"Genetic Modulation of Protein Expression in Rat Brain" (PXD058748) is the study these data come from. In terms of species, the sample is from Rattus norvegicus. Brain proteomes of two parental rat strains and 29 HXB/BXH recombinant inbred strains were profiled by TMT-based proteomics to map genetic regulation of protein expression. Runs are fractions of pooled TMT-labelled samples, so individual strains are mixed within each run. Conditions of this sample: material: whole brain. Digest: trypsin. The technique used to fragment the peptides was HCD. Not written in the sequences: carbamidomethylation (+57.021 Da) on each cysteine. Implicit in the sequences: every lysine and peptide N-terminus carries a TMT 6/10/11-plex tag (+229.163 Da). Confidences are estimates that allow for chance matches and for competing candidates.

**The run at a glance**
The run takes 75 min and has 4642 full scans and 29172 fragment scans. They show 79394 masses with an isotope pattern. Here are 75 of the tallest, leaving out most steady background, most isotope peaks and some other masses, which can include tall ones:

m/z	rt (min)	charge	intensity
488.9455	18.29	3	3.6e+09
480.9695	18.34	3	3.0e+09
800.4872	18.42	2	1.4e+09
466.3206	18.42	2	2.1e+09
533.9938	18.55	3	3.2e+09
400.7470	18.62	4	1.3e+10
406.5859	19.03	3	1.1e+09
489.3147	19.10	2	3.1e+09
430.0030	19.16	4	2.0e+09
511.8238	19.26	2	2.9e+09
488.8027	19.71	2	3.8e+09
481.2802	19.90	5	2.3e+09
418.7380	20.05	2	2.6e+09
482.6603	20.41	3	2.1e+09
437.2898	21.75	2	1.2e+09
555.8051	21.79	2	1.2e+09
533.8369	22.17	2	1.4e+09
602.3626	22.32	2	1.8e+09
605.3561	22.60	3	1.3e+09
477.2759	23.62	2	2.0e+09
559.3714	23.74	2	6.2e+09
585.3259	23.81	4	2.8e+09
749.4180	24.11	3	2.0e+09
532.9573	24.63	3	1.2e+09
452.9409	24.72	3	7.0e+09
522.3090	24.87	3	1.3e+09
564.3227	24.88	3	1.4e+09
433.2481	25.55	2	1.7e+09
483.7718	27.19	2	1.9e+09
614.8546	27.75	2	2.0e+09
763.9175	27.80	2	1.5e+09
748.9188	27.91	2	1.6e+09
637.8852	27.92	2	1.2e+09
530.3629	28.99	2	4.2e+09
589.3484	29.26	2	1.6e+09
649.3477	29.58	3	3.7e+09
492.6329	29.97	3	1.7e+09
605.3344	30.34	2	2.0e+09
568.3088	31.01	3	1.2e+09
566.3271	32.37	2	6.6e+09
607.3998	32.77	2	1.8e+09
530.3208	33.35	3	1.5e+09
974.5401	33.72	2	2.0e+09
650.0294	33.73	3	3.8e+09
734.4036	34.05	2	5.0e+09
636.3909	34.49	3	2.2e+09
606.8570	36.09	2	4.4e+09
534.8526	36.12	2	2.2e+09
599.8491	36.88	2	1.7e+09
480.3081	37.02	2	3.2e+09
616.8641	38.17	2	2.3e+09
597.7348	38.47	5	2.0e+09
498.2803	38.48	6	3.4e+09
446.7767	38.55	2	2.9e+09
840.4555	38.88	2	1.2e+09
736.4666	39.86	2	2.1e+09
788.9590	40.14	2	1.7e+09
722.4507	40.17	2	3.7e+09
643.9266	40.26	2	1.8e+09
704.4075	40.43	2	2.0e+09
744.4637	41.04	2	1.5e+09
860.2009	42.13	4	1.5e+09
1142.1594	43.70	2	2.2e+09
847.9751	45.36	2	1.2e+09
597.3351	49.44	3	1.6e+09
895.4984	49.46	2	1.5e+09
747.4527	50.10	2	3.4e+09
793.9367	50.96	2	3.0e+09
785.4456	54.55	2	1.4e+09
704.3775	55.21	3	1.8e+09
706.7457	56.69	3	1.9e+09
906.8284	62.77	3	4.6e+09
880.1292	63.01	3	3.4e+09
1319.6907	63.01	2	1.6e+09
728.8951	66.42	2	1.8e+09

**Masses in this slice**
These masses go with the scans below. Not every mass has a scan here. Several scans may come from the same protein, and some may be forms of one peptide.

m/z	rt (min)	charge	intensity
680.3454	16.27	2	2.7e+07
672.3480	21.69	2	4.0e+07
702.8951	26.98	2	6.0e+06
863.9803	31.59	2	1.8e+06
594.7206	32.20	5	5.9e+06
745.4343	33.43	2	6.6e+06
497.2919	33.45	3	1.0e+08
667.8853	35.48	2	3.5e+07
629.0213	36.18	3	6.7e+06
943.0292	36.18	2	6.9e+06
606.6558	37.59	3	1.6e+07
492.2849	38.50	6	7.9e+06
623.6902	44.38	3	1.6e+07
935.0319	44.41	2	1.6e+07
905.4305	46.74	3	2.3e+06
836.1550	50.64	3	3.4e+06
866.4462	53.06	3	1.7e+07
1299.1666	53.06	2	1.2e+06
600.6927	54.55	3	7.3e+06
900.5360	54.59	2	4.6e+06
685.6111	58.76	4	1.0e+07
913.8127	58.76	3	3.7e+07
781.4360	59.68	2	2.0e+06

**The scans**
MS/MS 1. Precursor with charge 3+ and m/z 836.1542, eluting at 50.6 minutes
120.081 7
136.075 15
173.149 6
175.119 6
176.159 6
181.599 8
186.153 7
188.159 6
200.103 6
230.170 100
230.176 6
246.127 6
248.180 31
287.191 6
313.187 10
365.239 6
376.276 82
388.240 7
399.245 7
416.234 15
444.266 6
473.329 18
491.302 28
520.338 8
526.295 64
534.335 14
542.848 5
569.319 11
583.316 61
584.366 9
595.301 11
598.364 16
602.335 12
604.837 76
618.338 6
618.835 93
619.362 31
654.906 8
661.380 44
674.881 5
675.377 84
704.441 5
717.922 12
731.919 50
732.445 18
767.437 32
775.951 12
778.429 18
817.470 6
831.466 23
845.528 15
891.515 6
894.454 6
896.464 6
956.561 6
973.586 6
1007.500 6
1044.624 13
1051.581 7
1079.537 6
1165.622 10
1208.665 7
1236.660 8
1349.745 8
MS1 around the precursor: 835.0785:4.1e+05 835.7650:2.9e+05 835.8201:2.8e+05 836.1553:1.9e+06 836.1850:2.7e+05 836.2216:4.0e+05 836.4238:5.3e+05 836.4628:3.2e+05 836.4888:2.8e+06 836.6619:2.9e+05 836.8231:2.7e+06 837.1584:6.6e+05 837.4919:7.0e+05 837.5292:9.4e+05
Fragment ions: {"y1": 376.276, "y2": 491.302, "y3": 619.362, "y4": 732.445, "y5": 845.528, "y6": 973.586, "y7": 1044.624, "b1": 287.191, "b2": 416.234, "b5": 1051.581, "b5 2+": 526.295, "b6": 1165.622, "b6 2+": 583.316, "b7": 1236.660, "b7 2+": 618.835, "b8": 1349.745, "b8 2+": 675.377, "b9 2+": 731.919, "b10 2+": 767.437, "b11 2+": 831.466, "y3-NH3": 602.335, "y6-NH3": 956.561, "a2": 388.240, "a7": 1208.665, "int(AQ)": 200.103, "int(LAQ)": 313.187, "immonium Y": 136.075, "tag ion": 230.170}
Shortlist:
1. GEYKDNALLAQLIQDK | 0.99

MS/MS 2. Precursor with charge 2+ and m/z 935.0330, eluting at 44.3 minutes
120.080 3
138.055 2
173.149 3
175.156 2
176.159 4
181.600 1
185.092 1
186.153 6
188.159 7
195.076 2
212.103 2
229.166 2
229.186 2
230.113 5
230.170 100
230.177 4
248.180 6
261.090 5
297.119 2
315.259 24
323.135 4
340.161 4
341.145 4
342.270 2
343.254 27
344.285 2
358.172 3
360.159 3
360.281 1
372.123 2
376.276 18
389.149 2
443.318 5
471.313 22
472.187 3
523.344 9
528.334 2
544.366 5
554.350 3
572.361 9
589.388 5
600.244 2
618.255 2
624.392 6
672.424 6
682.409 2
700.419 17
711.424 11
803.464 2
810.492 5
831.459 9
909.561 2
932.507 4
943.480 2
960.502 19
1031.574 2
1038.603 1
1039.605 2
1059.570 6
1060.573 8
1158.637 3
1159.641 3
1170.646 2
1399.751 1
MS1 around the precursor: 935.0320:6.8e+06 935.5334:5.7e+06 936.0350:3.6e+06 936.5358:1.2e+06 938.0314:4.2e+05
Fragment ions: {"y1": 376.276, "y2": 523.344, "y3": 624.392, "y4": 711.424, "y5": 810.492, "y6": 909.561, "y7": 1038.603, "b1": 343.254, "b2": 471.313, "b3": 572.361, "b4": 700.419, "b5": 831.459, "b6": 960.502, "b7": 1059.570, "b8": 1158.637, "b3-H2O": 554.350, "b4-H2O": 682.409, "b6-NH3": 943.480, "a1": 315.259, "a2": 443.318, "a3": 544.366, "a4": 672.424, "a5": 803.464, "a6": 932.507, "a7": 1031.574, "int(QT-H2O)": 212.103, "int(QT)": 230.113, "int(ME)": 261.090, "int(QTQ-H2O)": 340.161, "int(QTQ)": 358.172, "int(MEV)": 360.159, "int(QME)": 389.149, "immonium F": 120.080, "tag ion": 230.170, "b7 isotope": 1060.573, "b8 isotope": 1159.641}
Shortlist:
1. IQTQMEVVSTFK | 0.99

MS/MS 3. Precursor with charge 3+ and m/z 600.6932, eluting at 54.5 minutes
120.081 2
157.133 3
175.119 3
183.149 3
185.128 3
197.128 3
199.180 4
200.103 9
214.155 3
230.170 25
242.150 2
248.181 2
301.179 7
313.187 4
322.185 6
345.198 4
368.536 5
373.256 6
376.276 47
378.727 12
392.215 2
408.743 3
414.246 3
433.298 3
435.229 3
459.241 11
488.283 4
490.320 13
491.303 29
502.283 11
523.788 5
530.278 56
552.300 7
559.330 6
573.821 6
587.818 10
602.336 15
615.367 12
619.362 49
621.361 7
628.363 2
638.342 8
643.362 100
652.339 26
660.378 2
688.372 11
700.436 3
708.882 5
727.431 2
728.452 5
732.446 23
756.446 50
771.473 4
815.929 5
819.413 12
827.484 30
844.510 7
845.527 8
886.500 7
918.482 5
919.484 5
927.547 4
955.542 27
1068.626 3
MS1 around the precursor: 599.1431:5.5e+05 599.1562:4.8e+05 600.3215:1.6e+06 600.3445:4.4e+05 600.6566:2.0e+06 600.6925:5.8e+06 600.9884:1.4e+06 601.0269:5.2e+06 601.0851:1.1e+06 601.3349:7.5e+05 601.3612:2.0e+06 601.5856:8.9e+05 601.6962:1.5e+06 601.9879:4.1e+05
Against scan 1, the neutral mass is about 706.38 Da lighter. Recurring here: that scan's y1, y2, y3, y4 and y5. Moved by the same mass: that scan's b5 to 345.198 (b1 here), b6 to 459.241 (b2 here), b7 to 530.278 (b3 here), b8 to 643.362 (b4 here).
Fragment ions: {"y1": 376.276, "y2": 491.303, "y3": 619.362, "y4": 732.446, "y5": 845.527, "b1": 345.198, "b2": 459.241, "b3": 530.278, "b4": 643.362, "b5": 756.446, "b6": 827.484, "b7": 955.542, "b8": 1068.626, "y3-NH3": 602.336, "y3-H2O 2+": 301.179, "a3": 502.283, "a4": 615.367, "a5": 728.452, "a7": 927.547, "int(AL-CO)": 157.133, "int(AL)": 185.128, "int(AQ)": 200.103, "int(QL-CO)": 214.155, "int(QL)": 242.150, "int(LAQ)": 313.187, "tag ion": 230.170}
Shortlist:
1. DNALLAQLIQDK | 0.99

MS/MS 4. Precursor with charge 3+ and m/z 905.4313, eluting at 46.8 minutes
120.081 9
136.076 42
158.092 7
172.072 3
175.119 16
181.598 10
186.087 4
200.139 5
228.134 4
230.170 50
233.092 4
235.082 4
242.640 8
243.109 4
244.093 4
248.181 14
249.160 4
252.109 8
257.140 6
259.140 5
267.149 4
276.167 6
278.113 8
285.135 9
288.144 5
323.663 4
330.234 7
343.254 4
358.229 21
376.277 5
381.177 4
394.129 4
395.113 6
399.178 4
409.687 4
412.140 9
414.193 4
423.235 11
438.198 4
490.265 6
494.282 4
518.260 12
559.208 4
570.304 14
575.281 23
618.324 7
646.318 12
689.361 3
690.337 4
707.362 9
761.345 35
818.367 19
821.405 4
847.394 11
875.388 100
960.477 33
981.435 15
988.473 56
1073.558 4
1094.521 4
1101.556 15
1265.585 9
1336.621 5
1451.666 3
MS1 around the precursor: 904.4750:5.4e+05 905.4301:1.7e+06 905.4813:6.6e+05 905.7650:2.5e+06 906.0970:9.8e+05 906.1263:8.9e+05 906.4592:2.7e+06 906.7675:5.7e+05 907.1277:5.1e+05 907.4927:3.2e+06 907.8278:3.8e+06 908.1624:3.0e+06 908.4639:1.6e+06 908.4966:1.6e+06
Fragment ions: {"y1": 175.119, "y2": 276.167, "y3": 423.235, "y4": 570.304, "y5": 707.362, "y6": 821.405, "y7": 981.435, "y8": 1094.521, "y10": 1265.585, "y11": 1336.621, "b1": 358.229, "b2": 518.260, "b3": 575.281, "b4": 646.318, "b5": 761.345, "b6": 818.367, "b7": 875.388, "b8": 988.473, "b9": 1101.556, "y1-NH3": 158.092, "y2-NH3": 259.140, "y5-NH3": 690.337, "a1": 330.234, "a2": 490.265, "a4": 618.324, "a7": 847.394, "a8": 960.477, "a9": 1073.558, "int(GN)": 172.072, "int(NA)": 186.087, "int(NI-CO)": 200.139, "int(NI)": 228.134, "int(NAG)": 243.109, "int(GAD)": 244.093, "int(NH)": 252.109, "int(HF-CO)": 257.140, "int(YN)": 278.113, "int(HF)": 285.135, "int(NHF)": 399.178, "int(CNH)": 412.140, "int(CNHF)": 559.208, "immonium F": 120.081, "immonium Y": 136.076, "tag ion": 230.170}
Shortlist:
1. QCGADGGLLYNAGNICNHFFTR | 0.99

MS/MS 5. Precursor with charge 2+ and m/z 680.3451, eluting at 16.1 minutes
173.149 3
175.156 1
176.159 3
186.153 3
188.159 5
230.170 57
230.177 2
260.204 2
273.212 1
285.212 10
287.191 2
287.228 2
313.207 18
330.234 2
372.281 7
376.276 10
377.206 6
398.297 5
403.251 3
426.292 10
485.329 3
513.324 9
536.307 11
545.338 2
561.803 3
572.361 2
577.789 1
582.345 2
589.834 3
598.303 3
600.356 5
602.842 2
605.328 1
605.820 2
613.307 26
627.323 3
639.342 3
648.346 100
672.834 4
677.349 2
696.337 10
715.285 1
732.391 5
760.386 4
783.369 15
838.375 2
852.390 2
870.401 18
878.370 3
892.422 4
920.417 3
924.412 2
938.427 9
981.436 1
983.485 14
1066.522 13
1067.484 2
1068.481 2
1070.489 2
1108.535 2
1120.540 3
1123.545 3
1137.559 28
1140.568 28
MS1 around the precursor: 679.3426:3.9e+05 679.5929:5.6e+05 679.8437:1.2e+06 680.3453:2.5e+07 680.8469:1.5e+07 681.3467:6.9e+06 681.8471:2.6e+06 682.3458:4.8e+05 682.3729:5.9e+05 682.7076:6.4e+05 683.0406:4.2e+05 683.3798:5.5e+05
Fragment ions: {"y1": 376.276, "y2": 536.307, "y3": 696.337, "y4": 783.369, "y5": 870.401, "y6": 983.485, "b1": 377.206, "y5-H2O": 852.390, "b2-CH4SO": 426.292, "b3-CH4SO": 513.324, "b4-CH4SO": 600.356, "b5-CH4SO": 760.386, "b6-CH4SO": 920.417, "precursor-CH4SO 2+": 648.346, "tag ion": 230.170}
Shortlist:
1. M[+15.9949]LSSCCK | 0.99

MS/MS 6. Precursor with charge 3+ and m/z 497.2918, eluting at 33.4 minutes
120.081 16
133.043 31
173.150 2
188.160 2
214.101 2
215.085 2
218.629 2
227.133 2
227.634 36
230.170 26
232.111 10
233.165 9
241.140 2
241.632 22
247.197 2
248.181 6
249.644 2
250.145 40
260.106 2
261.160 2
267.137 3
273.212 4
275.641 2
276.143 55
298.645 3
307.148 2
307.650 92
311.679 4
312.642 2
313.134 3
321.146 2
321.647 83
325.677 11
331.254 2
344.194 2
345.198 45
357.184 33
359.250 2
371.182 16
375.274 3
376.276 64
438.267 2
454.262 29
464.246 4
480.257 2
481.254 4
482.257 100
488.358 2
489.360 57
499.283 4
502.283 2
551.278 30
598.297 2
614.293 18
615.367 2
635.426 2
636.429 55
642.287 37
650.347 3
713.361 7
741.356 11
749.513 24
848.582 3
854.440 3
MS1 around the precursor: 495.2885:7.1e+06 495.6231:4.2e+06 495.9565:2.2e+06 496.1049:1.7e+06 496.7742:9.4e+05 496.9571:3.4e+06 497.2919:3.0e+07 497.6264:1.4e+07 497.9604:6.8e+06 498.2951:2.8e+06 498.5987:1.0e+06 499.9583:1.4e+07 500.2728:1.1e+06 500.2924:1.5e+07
Fragment ions: {"y1": 376.276, "y2": 489.360, "y3": 636.429, "y4": 749.513, "y5": 848.582, "b1": 345.198, "b2": 482.257, "b2 2+": 241.632, "b3": 642.287, "b3 2+": 321.647, "b4": 741.356, "b4 2+": 371.182, "b5": 854.440, "y1-NH3": 359.250, "b2-H2O": 464.246, "b3-H2O 2+": 312.642, "a2": 454.262, "a3": 614.293, "a4": 713.361, "int(CV-CO)": 232.111, "int(LF-CO)": 233.165, "int(CV)": 260.106, "int(LF)": 261.160, "immonium F": 120.081, "immonium C(cam)": 133.043, "tag ion": 230.170}
Shortlist:
1. DHCVLFLK | 0.99

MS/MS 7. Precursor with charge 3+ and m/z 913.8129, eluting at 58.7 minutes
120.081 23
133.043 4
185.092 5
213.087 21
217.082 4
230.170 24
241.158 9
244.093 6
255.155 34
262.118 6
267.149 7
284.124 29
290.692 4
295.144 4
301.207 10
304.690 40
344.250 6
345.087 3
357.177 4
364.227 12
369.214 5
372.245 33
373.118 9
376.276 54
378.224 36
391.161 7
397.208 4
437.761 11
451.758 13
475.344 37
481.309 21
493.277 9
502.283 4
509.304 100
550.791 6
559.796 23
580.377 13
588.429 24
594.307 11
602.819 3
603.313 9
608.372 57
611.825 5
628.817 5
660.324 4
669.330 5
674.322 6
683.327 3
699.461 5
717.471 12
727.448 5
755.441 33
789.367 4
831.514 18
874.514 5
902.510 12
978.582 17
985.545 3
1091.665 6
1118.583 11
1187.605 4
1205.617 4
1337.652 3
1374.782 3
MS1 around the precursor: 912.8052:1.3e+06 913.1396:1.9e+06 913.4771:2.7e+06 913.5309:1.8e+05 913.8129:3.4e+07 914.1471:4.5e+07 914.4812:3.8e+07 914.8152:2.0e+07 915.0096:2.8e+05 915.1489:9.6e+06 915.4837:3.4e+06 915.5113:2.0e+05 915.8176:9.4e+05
Fragment ions: {"y1": 376.276, "y2": 475.344, "y3": 588.429, "y4": 717.471, "y5": 831.514, "y6": 978.582, "y7": 1091.665, "y10": 1374.782, "b1": 301.207, "b2": 372.245, "b3": 509.304, "b3 2+": 255.155, "b4": 608.372, "b4 2+": 304.690, "b5": 755.441, "b5 2+": 378.224, "b6": 902.510, "b6 2+": 451.758, "b7 2+": 502.283, "b8": 1118.583, "b8 2+": 559.796, "b9": 1205.617, "b9 2+": 603.313, "b10 2+": 683.327, "b12 2+": 789.367, "y4-H2O": 699.461, "b7-H2O": 985.545, "b7-H2O 2+": 493.277, "b8-H2O 2+": 550.791, "b9-H2O": 1187.605, "b9-H2O 2+": 594.307, "b10-H2O 2+": 674.322, "a2": 344.250, "a3": 481.309, "a4": 580.377, "a5": 727.448, "a6": 874.514, "int(PD-CO)": 185.092, "int(PD)": 213.087, "int(TD)": 217.082, "int(NE)": 244.093, "int(FN)": 262.118, "int(FF-CO)": 267.149, "int(PDA)": 284.124, "int(FF)": 295.144, "int(NEL)": 357.177, "int(CPD)": 373.118, "int(FNE)": 391.161, "int(PDAL)": 397.208, "immonium F": 120.081, "immonium C(cam)": 133.043, "tag ion": 230.170}
Shortlist:
1. AAHVFFTDSCPDALFNELVK | 0.99

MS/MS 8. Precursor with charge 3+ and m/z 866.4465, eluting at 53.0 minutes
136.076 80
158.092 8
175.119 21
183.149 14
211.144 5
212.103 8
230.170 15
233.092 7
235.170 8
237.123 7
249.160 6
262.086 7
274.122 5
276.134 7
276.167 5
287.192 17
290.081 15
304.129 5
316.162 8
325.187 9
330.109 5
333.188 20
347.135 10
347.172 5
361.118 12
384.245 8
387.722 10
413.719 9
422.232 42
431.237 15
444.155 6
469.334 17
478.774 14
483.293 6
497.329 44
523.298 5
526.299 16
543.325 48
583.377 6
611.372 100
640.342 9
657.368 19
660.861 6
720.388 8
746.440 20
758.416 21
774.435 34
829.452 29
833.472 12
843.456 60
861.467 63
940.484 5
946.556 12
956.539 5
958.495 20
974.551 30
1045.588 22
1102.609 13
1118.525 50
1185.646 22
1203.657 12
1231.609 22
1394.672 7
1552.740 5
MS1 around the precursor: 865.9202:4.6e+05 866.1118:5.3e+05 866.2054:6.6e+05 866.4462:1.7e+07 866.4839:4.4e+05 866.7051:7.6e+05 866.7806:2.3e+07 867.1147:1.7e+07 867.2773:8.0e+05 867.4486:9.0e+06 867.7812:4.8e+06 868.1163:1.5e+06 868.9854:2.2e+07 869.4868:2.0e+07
Fragment ions: {"y1": 175.119, "y2": 276.167, "y3": 333.188, "y5": 543.325, "y6": 657.368, "y7": 758.416, "y8": 829.452, "y9": 958.495, "y10": 1118.525, "y11": 1231.609, "y12": 1394.672, "y14": 1552.740, "b1": 287.192, "b2": 384.245, "b3": 497.329, "b4": 611.372, "b5": 774.435, "b6": 861.467, "b7": 974.551, "b8": 1045.588, "b9": 1102.609, "b10": 1203.657, "y1-NH3": 158.092, "y3-NH3": 316.162, "y5-NH3": 526.299, "y6-NH3": 640.342, "y9-H2O": 940.484, "b6-H2O": 843.456, "b7-H2O": 956.539, "b10-H2O": 1185.646, "a3": 469.334, "a4": 583.377, "a5": 746.440, "a6": 833.472, "a7": 946.556, "int(PI-CO)": 183.149, "int(PI)": 211.144, "int(NP)": 212.103, "int(CE-CO)": 262.086, "int(IC)": 274.122, "int(CE)": 290.081, "int(PIN)": 325.187, "int(CEA)": 361.118, "immonium Y": 136.076, "tag ion": 230.170}
Shortlist:
1. GPINYSLAGTYICEATNPIGTR | 0.99

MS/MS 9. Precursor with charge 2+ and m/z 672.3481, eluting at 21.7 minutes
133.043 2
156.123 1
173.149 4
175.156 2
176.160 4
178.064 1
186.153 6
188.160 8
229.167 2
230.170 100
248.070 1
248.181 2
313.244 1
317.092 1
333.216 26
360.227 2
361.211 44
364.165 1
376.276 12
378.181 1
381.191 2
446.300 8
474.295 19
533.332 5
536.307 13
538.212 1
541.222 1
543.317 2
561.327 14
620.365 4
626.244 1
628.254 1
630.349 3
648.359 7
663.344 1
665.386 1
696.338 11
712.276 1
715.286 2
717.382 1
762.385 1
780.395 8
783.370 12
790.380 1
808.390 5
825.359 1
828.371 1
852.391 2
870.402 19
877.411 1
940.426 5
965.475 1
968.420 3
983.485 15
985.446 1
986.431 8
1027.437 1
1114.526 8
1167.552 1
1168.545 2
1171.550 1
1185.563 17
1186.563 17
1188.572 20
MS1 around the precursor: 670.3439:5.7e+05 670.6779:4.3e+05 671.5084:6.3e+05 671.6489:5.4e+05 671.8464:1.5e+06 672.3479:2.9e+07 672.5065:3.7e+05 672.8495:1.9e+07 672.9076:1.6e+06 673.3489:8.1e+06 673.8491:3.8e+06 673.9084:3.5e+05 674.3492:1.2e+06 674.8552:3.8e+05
Relative to scan 5, the neutral mass is about 15.99 Da lighter. The peaks in common include scan 5's y1, y2, y3, y4, y5 and y6. Moved by the same mass: scan 5's b1 to 361.211.
Fragment ions: {"y1": 376.276, "y2": 536.307, "y3": 696.338, "y4": 783.370, "y5": 870.402, "y6": 983.485, "b1": 361.211, "b2": 474.295, "b3": 561.327, "b4": 648.359, "b5": 808.390, "b6": 968.420, "y5-H2O": 852.391, "y6-H2O": 965.475, "b3-H2O": 543.317, "b4-H2O": 630.349, "b5-H2O": 790.380, "a1": 333.216, "a2": 446.300, "a3": 533.332, "a4": 620.365, "a5": 780.395, "a6": 940.426, "precursor-H2O 2+": 663.344, "int(SC)": 248.070, "immonium C(cam)": 133.043, "tag ion": 230.170}
Shortlist:
1. MLSSCCK | 0.99

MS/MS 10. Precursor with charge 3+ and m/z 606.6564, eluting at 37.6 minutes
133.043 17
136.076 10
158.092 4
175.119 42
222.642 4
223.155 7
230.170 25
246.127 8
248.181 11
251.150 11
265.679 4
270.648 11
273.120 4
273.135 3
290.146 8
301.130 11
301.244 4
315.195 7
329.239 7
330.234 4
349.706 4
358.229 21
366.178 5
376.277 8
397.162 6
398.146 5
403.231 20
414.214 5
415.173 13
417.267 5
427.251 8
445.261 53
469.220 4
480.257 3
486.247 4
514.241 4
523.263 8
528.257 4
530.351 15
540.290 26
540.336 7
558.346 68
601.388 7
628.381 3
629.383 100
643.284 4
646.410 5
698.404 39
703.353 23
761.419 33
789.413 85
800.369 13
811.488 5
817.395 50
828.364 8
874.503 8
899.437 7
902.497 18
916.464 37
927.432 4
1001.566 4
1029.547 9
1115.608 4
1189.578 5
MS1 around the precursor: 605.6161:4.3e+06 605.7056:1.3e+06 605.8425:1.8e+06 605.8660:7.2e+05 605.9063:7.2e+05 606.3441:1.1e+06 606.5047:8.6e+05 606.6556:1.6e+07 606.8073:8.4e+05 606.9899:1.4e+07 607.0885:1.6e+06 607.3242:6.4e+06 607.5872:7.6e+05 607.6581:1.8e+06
Fragment ions: {"y1": 175.119, "y2": 290.146, "y3": 403.231, "y4": 540.290, "y4 2+": 270.648, "y5": 703.353, "y6": 817.395, "y7": 916.464, "y8": 1029.547, "y9": 1189.578, "b1": 358.229, "b2": 445.261, "b3": 558.346, "b4": 629.383, "b5": 789.413, "b6": 902.497, "b7": 1001.566, "b8": 1115.608, "y1-NH3": 158.092, "y2-NH3": 273.120, "y4-NH3": 523.263, "y6-NH3": 800.369, "y7-NH3": 899.437, "b2-H2O": 427.251, "b3-H2O": 540.336, "a1": 330.234, "a2": 417.267, "a3": 530.351, "a4": 601.388, "a5": 761.419, "a6": 874.503, "int(HL-CO)": 223.155, "int(HL)": 251.150, "int(YH-CO)": 273.135, "int(YH)": 301.130, "int(HLD)": 366.178, "int(YHL)": 414.214, "int(NYH)": 415.173, "int(VNYH)": 514.241, "int(NYHL)": 528.257, "immonium C(cam)": 133.043, "immonium Y": 136.076, "tag ion": 230.170}
Shortlist:
1. QSLACIVNYHLDR | 0.99

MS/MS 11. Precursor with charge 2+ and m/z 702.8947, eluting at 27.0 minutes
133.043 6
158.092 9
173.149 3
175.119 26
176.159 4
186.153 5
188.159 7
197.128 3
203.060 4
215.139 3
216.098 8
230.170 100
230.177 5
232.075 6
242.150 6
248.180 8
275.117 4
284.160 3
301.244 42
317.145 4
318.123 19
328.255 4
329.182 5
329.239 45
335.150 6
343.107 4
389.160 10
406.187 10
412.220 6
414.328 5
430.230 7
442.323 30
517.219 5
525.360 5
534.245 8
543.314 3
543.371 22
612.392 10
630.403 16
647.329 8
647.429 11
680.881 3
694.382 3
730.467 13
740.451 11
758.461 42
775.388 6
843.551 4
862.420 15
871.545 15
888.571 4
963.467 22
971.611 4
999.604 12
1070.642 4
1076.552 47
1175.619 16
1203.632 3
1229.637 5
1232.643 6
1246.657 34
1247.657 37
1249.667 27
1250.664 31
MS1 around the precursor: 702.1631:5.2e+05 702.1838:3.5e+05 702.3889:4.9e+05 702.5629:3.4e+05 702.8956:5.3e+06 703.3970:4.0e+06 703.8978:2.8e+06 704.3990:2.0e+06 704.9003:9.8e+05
Fragment ions: {"y1": 175.119, "y2": 335.150, "y3": 406.187, "y4": 534.245, "y5": 647.329, "y6": 775.388, "y7": 862.420, "y8": 963.467, "y9": 1076.552, "b1": 329.239, "b2": 442.323, "b3": 543.371, "b4": 630.403, "b5": 758.461, "b6": 871.545, "b7": 999.604, "b8": 1070.642, "y1-NH3": 158.092, "y2-NH3": 318.123, "y3-NH3": 389.160, "y4-NH3": 517.219, "b3-H2O": 525.360, "b4-H2O": 612.392, "b5-H2O": 740.451, "a1": 301.244, "a2": 414.328, "a5": 730.467, "a6": 843.551, "a7": 971.611, "precursor-NH3 2+": 694.382, "int(LT-H2O)": 197.128, "int(LT)": 215.139, "int(SQ)": 216.098, "int(AC)": 232.075, "int(QL)": 242.150, "int(TSQ)": 317.145, "int(SQL)": 329.182, "int(LTSQ)": 430.230, "immonium C(cam)": 133.043, "tag ion": 230.170}
Shortlist:
1. VLTSQLQACR | 0.99

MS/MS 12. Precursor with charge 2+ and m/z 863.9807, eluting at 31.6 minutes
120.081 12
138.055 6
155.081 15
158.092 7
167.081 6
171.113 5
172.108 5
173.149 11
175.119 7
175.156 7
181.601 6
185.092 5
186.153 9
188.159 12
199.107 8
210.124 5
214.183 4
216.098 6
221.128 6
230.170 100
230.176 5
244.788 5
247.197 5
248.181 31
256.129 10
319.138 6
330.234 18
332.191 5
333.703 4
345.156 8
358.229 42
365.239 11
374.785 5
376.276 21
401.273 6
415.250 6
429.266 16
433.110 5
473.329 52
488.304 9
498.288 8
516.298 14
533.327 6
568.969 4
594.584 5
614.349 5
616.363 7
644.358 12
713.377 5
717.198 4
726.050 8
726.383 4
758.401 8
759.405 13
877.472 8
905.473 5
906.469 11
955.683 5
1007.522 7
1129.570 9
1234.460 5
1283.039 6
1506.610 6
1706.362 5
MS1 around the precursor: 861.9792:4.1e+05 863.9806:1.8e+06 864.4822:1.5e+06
Fragment ions: {"y1": 376.276, "y2": 473.329, "b1": 358.229, "b2": 429.266, "b3": 516.298, "b4": 644.358, "b5": 758.401, "b6": 905.473, "b3-H2O": 498.288, "a1": 330.234, "a2": 401.273, "a3": 488.304, "a4": 616.363, "a6": 877.472, "immonium F": 120.081, "tag ion": 230.170}
Shortlist:
1. QASQNFTFTPK | 0.99

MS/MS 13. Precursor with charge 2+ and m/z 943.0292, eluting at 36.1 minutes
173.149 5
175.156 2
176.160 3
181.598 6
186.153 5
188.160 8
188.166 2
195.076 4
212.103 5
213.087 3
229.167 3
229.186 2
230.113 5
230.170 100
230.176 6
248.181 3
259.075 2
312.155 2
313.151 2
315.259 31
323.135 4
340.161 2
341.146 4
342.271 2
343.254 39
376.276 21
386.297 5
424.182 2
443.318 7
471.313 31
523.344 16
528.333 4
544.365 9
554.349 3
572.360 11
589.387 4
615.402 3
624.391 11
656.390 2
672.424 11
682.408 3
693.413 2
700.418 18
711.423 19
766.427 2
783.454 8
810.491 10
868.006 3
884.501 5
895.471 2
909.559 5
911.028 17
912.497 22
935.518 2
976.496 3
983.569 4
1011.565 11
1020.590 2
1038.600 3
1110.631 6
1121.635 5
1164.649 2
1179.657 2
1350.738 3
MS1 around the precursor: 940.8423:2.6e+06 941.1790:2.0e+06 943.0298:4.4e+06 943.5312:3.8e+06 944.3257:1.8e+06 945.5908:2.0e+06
Relative to scan 2, this peptide measures about 15.99 Da heavier. Recurring here: scan 2's b4, y1, y2, y3, y4, y5, y6 and y7. Shifted by that mass: scan 2's b6 to 976.496.
Fragment ions: {"y1": 376.276, "y2": 523.344, "y3": 624.391, "y4": 711.423, "y5": 810.491, "y6": 909.559, "y7": 1038.600, "b1": 343.254, "b2": 471.313, "b3": 572.360, "b4": 700.418, "b6": 976.496, "y4-H2O": 693.413, "y7-H2O": 1020.590, "y8-CH4SO": 1121.635, "y10-CH4SO": 1350.738, "b3-H2O": 554.349, "b4-H2O": 682.408, "b5-CH4SO": 783.454, "b6-CH4SO": 912.497, "b7-CH4SO": 1011.565, "b8-CH4SO": 1110.631, "a1": 315.259, "a2": 443.318, "a3": 544.365, "a4": 672.424, "precursor-CH4SO 2+": 911.028, "int(QT-H2O)": 212.103, "int(QT)": 230.113, "tag ion": 230.170}
Shortlist:
1. IQTQM[+15.9949]EVVSTFK | 0.99

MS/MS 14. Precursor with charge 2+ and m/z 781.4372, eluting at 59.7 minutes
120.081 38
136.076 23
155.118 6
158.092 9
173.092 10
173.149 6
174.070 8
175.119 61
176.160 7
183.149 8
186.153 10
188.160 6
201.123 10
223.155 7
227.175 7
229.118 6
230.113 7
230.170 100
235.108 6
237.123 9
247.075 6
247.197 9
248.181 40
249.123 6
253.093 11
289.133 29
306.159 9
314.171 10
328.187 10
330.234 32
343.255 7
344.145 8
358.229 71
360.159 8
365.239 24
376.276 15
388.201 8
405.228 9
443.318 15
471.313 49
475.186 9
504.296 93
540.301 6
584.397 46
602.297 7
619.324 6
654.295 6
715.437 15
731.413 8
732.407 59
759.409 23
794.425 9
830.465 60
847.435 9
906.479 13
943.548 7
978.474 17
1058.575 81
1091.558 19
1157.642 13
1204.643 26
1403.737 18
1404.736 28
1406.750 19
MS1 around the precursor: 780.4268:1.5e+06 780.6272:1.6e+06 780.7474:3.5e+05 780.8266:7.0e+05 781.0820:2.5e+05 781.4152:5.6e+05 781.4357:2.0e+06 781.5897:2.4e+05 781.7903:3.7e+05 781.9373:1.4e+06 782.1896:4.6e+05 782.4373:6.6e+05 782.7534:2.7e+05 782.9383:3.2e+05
Fragment ions: {"y1": 175.119, "y2": 306.159, "y3": 405.228, "y4": 504.296, "y5": 619.324, "y6": 732.407, "y7": 847.435, "y8": 978.474, "y9": 1091.558, "y10": 1204.643, "b1": 358.229, "b2": 471.313, "b3": 584.397, "b4": 715.437, "b5": 830.465, "b6": 943.548, "b7": 1058.575, "b8": 1157.642, "y1-NH3": 158.092, "y2-NH3": 289.133, "y3-NH3": 388.201, "y5-NH3": 602.297, "a1": 330.234, "a2": 443.318, "int(DL-CO)": 201.123, "int(LL)": 227.175, "int(DL)": 229.118, "int(MD)": 247.075, "int(DVV)": 314.171, "int(LDV)": 328.187, "int(DLD)": 344.145, "int(LMD)": 360.159, "int(MDLD)": 475.186, "tag ion": 230.170}
Shortlist:
1. QLLMDLDVVMR | 0.99

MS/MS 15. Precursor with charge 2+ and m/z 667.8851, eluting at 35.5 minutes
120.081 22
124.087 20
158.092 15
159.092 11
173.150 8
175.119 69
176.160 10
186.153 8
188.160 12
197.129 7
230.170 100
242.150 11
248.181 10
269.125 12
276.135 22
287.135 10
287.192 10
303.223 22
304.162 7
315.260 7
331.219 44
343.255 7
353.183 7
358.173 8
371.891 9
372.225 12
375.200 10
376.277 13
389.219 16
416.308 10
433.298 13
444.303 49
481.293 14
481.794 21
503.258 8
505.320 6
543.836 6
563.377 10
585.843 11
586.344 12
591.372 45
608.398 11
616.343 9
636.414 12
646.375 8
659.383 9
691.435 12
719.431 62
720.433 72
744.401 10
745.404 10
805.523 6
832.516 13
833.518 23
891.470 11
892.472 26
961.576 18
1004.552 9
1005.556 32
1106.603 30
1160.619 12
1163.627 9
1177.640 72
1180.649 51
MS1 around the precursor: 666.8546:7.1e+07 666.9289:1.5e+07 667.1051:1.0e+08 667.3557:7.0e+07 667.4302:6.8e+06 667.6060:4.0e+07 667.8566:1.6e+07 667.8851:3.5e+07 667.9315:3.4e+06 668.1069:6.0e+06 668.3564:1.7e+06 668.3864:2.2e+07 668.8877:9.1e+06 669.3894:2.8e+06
Fragment ions: {"y1": 175.119, "y2": 304.162, "y3": 375.200, "y4": 503.258, "y5": 616.343, "y6": 744.401, "y7": 891.470, "y8": 1004.552, "b1": 331.219, "b2": 444.303, "b3": 591.372, "b4": 719.431, "b5": 832.516, "y1-NH3": 158.092, "y2-NH3": 287.135, "y3-NH3": 358.173, "a1": 303.223, "a2": 416.308, "a3": 563.377, "a4": 691.435, "int(LFQ)": 389.219, "immonium F": 120.081, "tag ion": 230.170}
Shortlist:
1. TLFQIQAER | 0.99

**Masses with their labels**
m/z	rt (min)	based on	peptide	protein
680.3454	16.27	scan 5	M[+15.9949]LSSCCK	Stxbp1
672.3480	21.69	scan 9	MLSSCCK	Stxbp1
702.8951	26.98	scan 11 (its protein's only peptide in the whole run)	VLTSQLQACR	Mcf2l (rests on one peptide)
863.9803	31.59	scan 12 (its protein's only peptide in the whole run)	QASQNFTFTPK	Nars2 (rests on one peptide)
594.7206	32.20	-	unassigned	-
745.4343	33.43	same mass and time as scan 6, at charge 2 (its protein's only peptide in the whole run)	DHCVLFLK	Prepl (rests on one peptide)
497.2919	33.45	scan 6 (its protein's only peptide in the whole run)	DHCVLFLK	Prepl (rests on one peptide)
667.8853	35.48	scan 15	TLFQIQAER	a variant or close relative of Uap1l1
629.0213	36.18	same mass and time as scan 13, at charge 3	IQTQM[+15.9949]EVVSTFK	Atp2b3
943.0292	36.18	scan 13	IQTQM[+15.9949]EVVSTFK	Atp2b3
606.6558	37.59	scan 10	QSLACIVNYHLDR	Nectin1
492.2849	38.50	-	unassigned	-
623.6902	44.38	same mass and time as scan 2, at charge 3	IQTQMEVVSTFK	Atp2b3
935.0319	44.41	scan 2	IQTQMEVVSTFK	Atp2b3
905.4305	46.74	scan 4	QCGADGGLLYNAGNICNHFFTR	Uap1l1
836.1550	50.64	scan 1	GEYKDNALLAQLIQDK	Stxbp1
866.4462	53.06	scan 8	GPINYSLAGTYICEATNPIGTR	Nectin1
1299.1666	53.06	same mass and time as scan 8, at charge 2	GPINYSLAGTYICEATNPIGTR	Nectin1
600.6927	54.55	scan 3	DNALLAQLIQDK	Stxbp1
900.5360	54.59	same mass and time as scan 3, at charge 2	DNALLAQLIQDK	Stxbp1
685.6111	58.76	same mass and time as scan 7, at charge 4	AAHVFFTDSCPDALFNELVK	Stxbp1
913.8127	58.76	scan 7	AAHVFFTDSCPDALFNELVK	Stxbp1
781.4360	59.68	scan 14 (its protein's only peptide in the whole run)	QLLMDLDVVMR	Map2k4 (rests on one peptide)

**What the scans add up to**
- Scans 1, 3, 5, 7 and 9: 4 peptides of Syntaxin-binding protein 1 (Stxbp1, P61765). These scans cover residues 40-46, 101-120 and 193-208 of its 594 residues.
- Scans 4 and 15: 2 peptides of UDP-N-acetylhexosamine pyrophosphorylase-like protein 1 (Uap1l1, B5DEH4) or of its close relatives.
- Scans 8 and 10: 2 peptides of Nectin-1 (Nectin1, A6J3U6). These scans cover residues 222-234 and 304-325 of its 515 residues.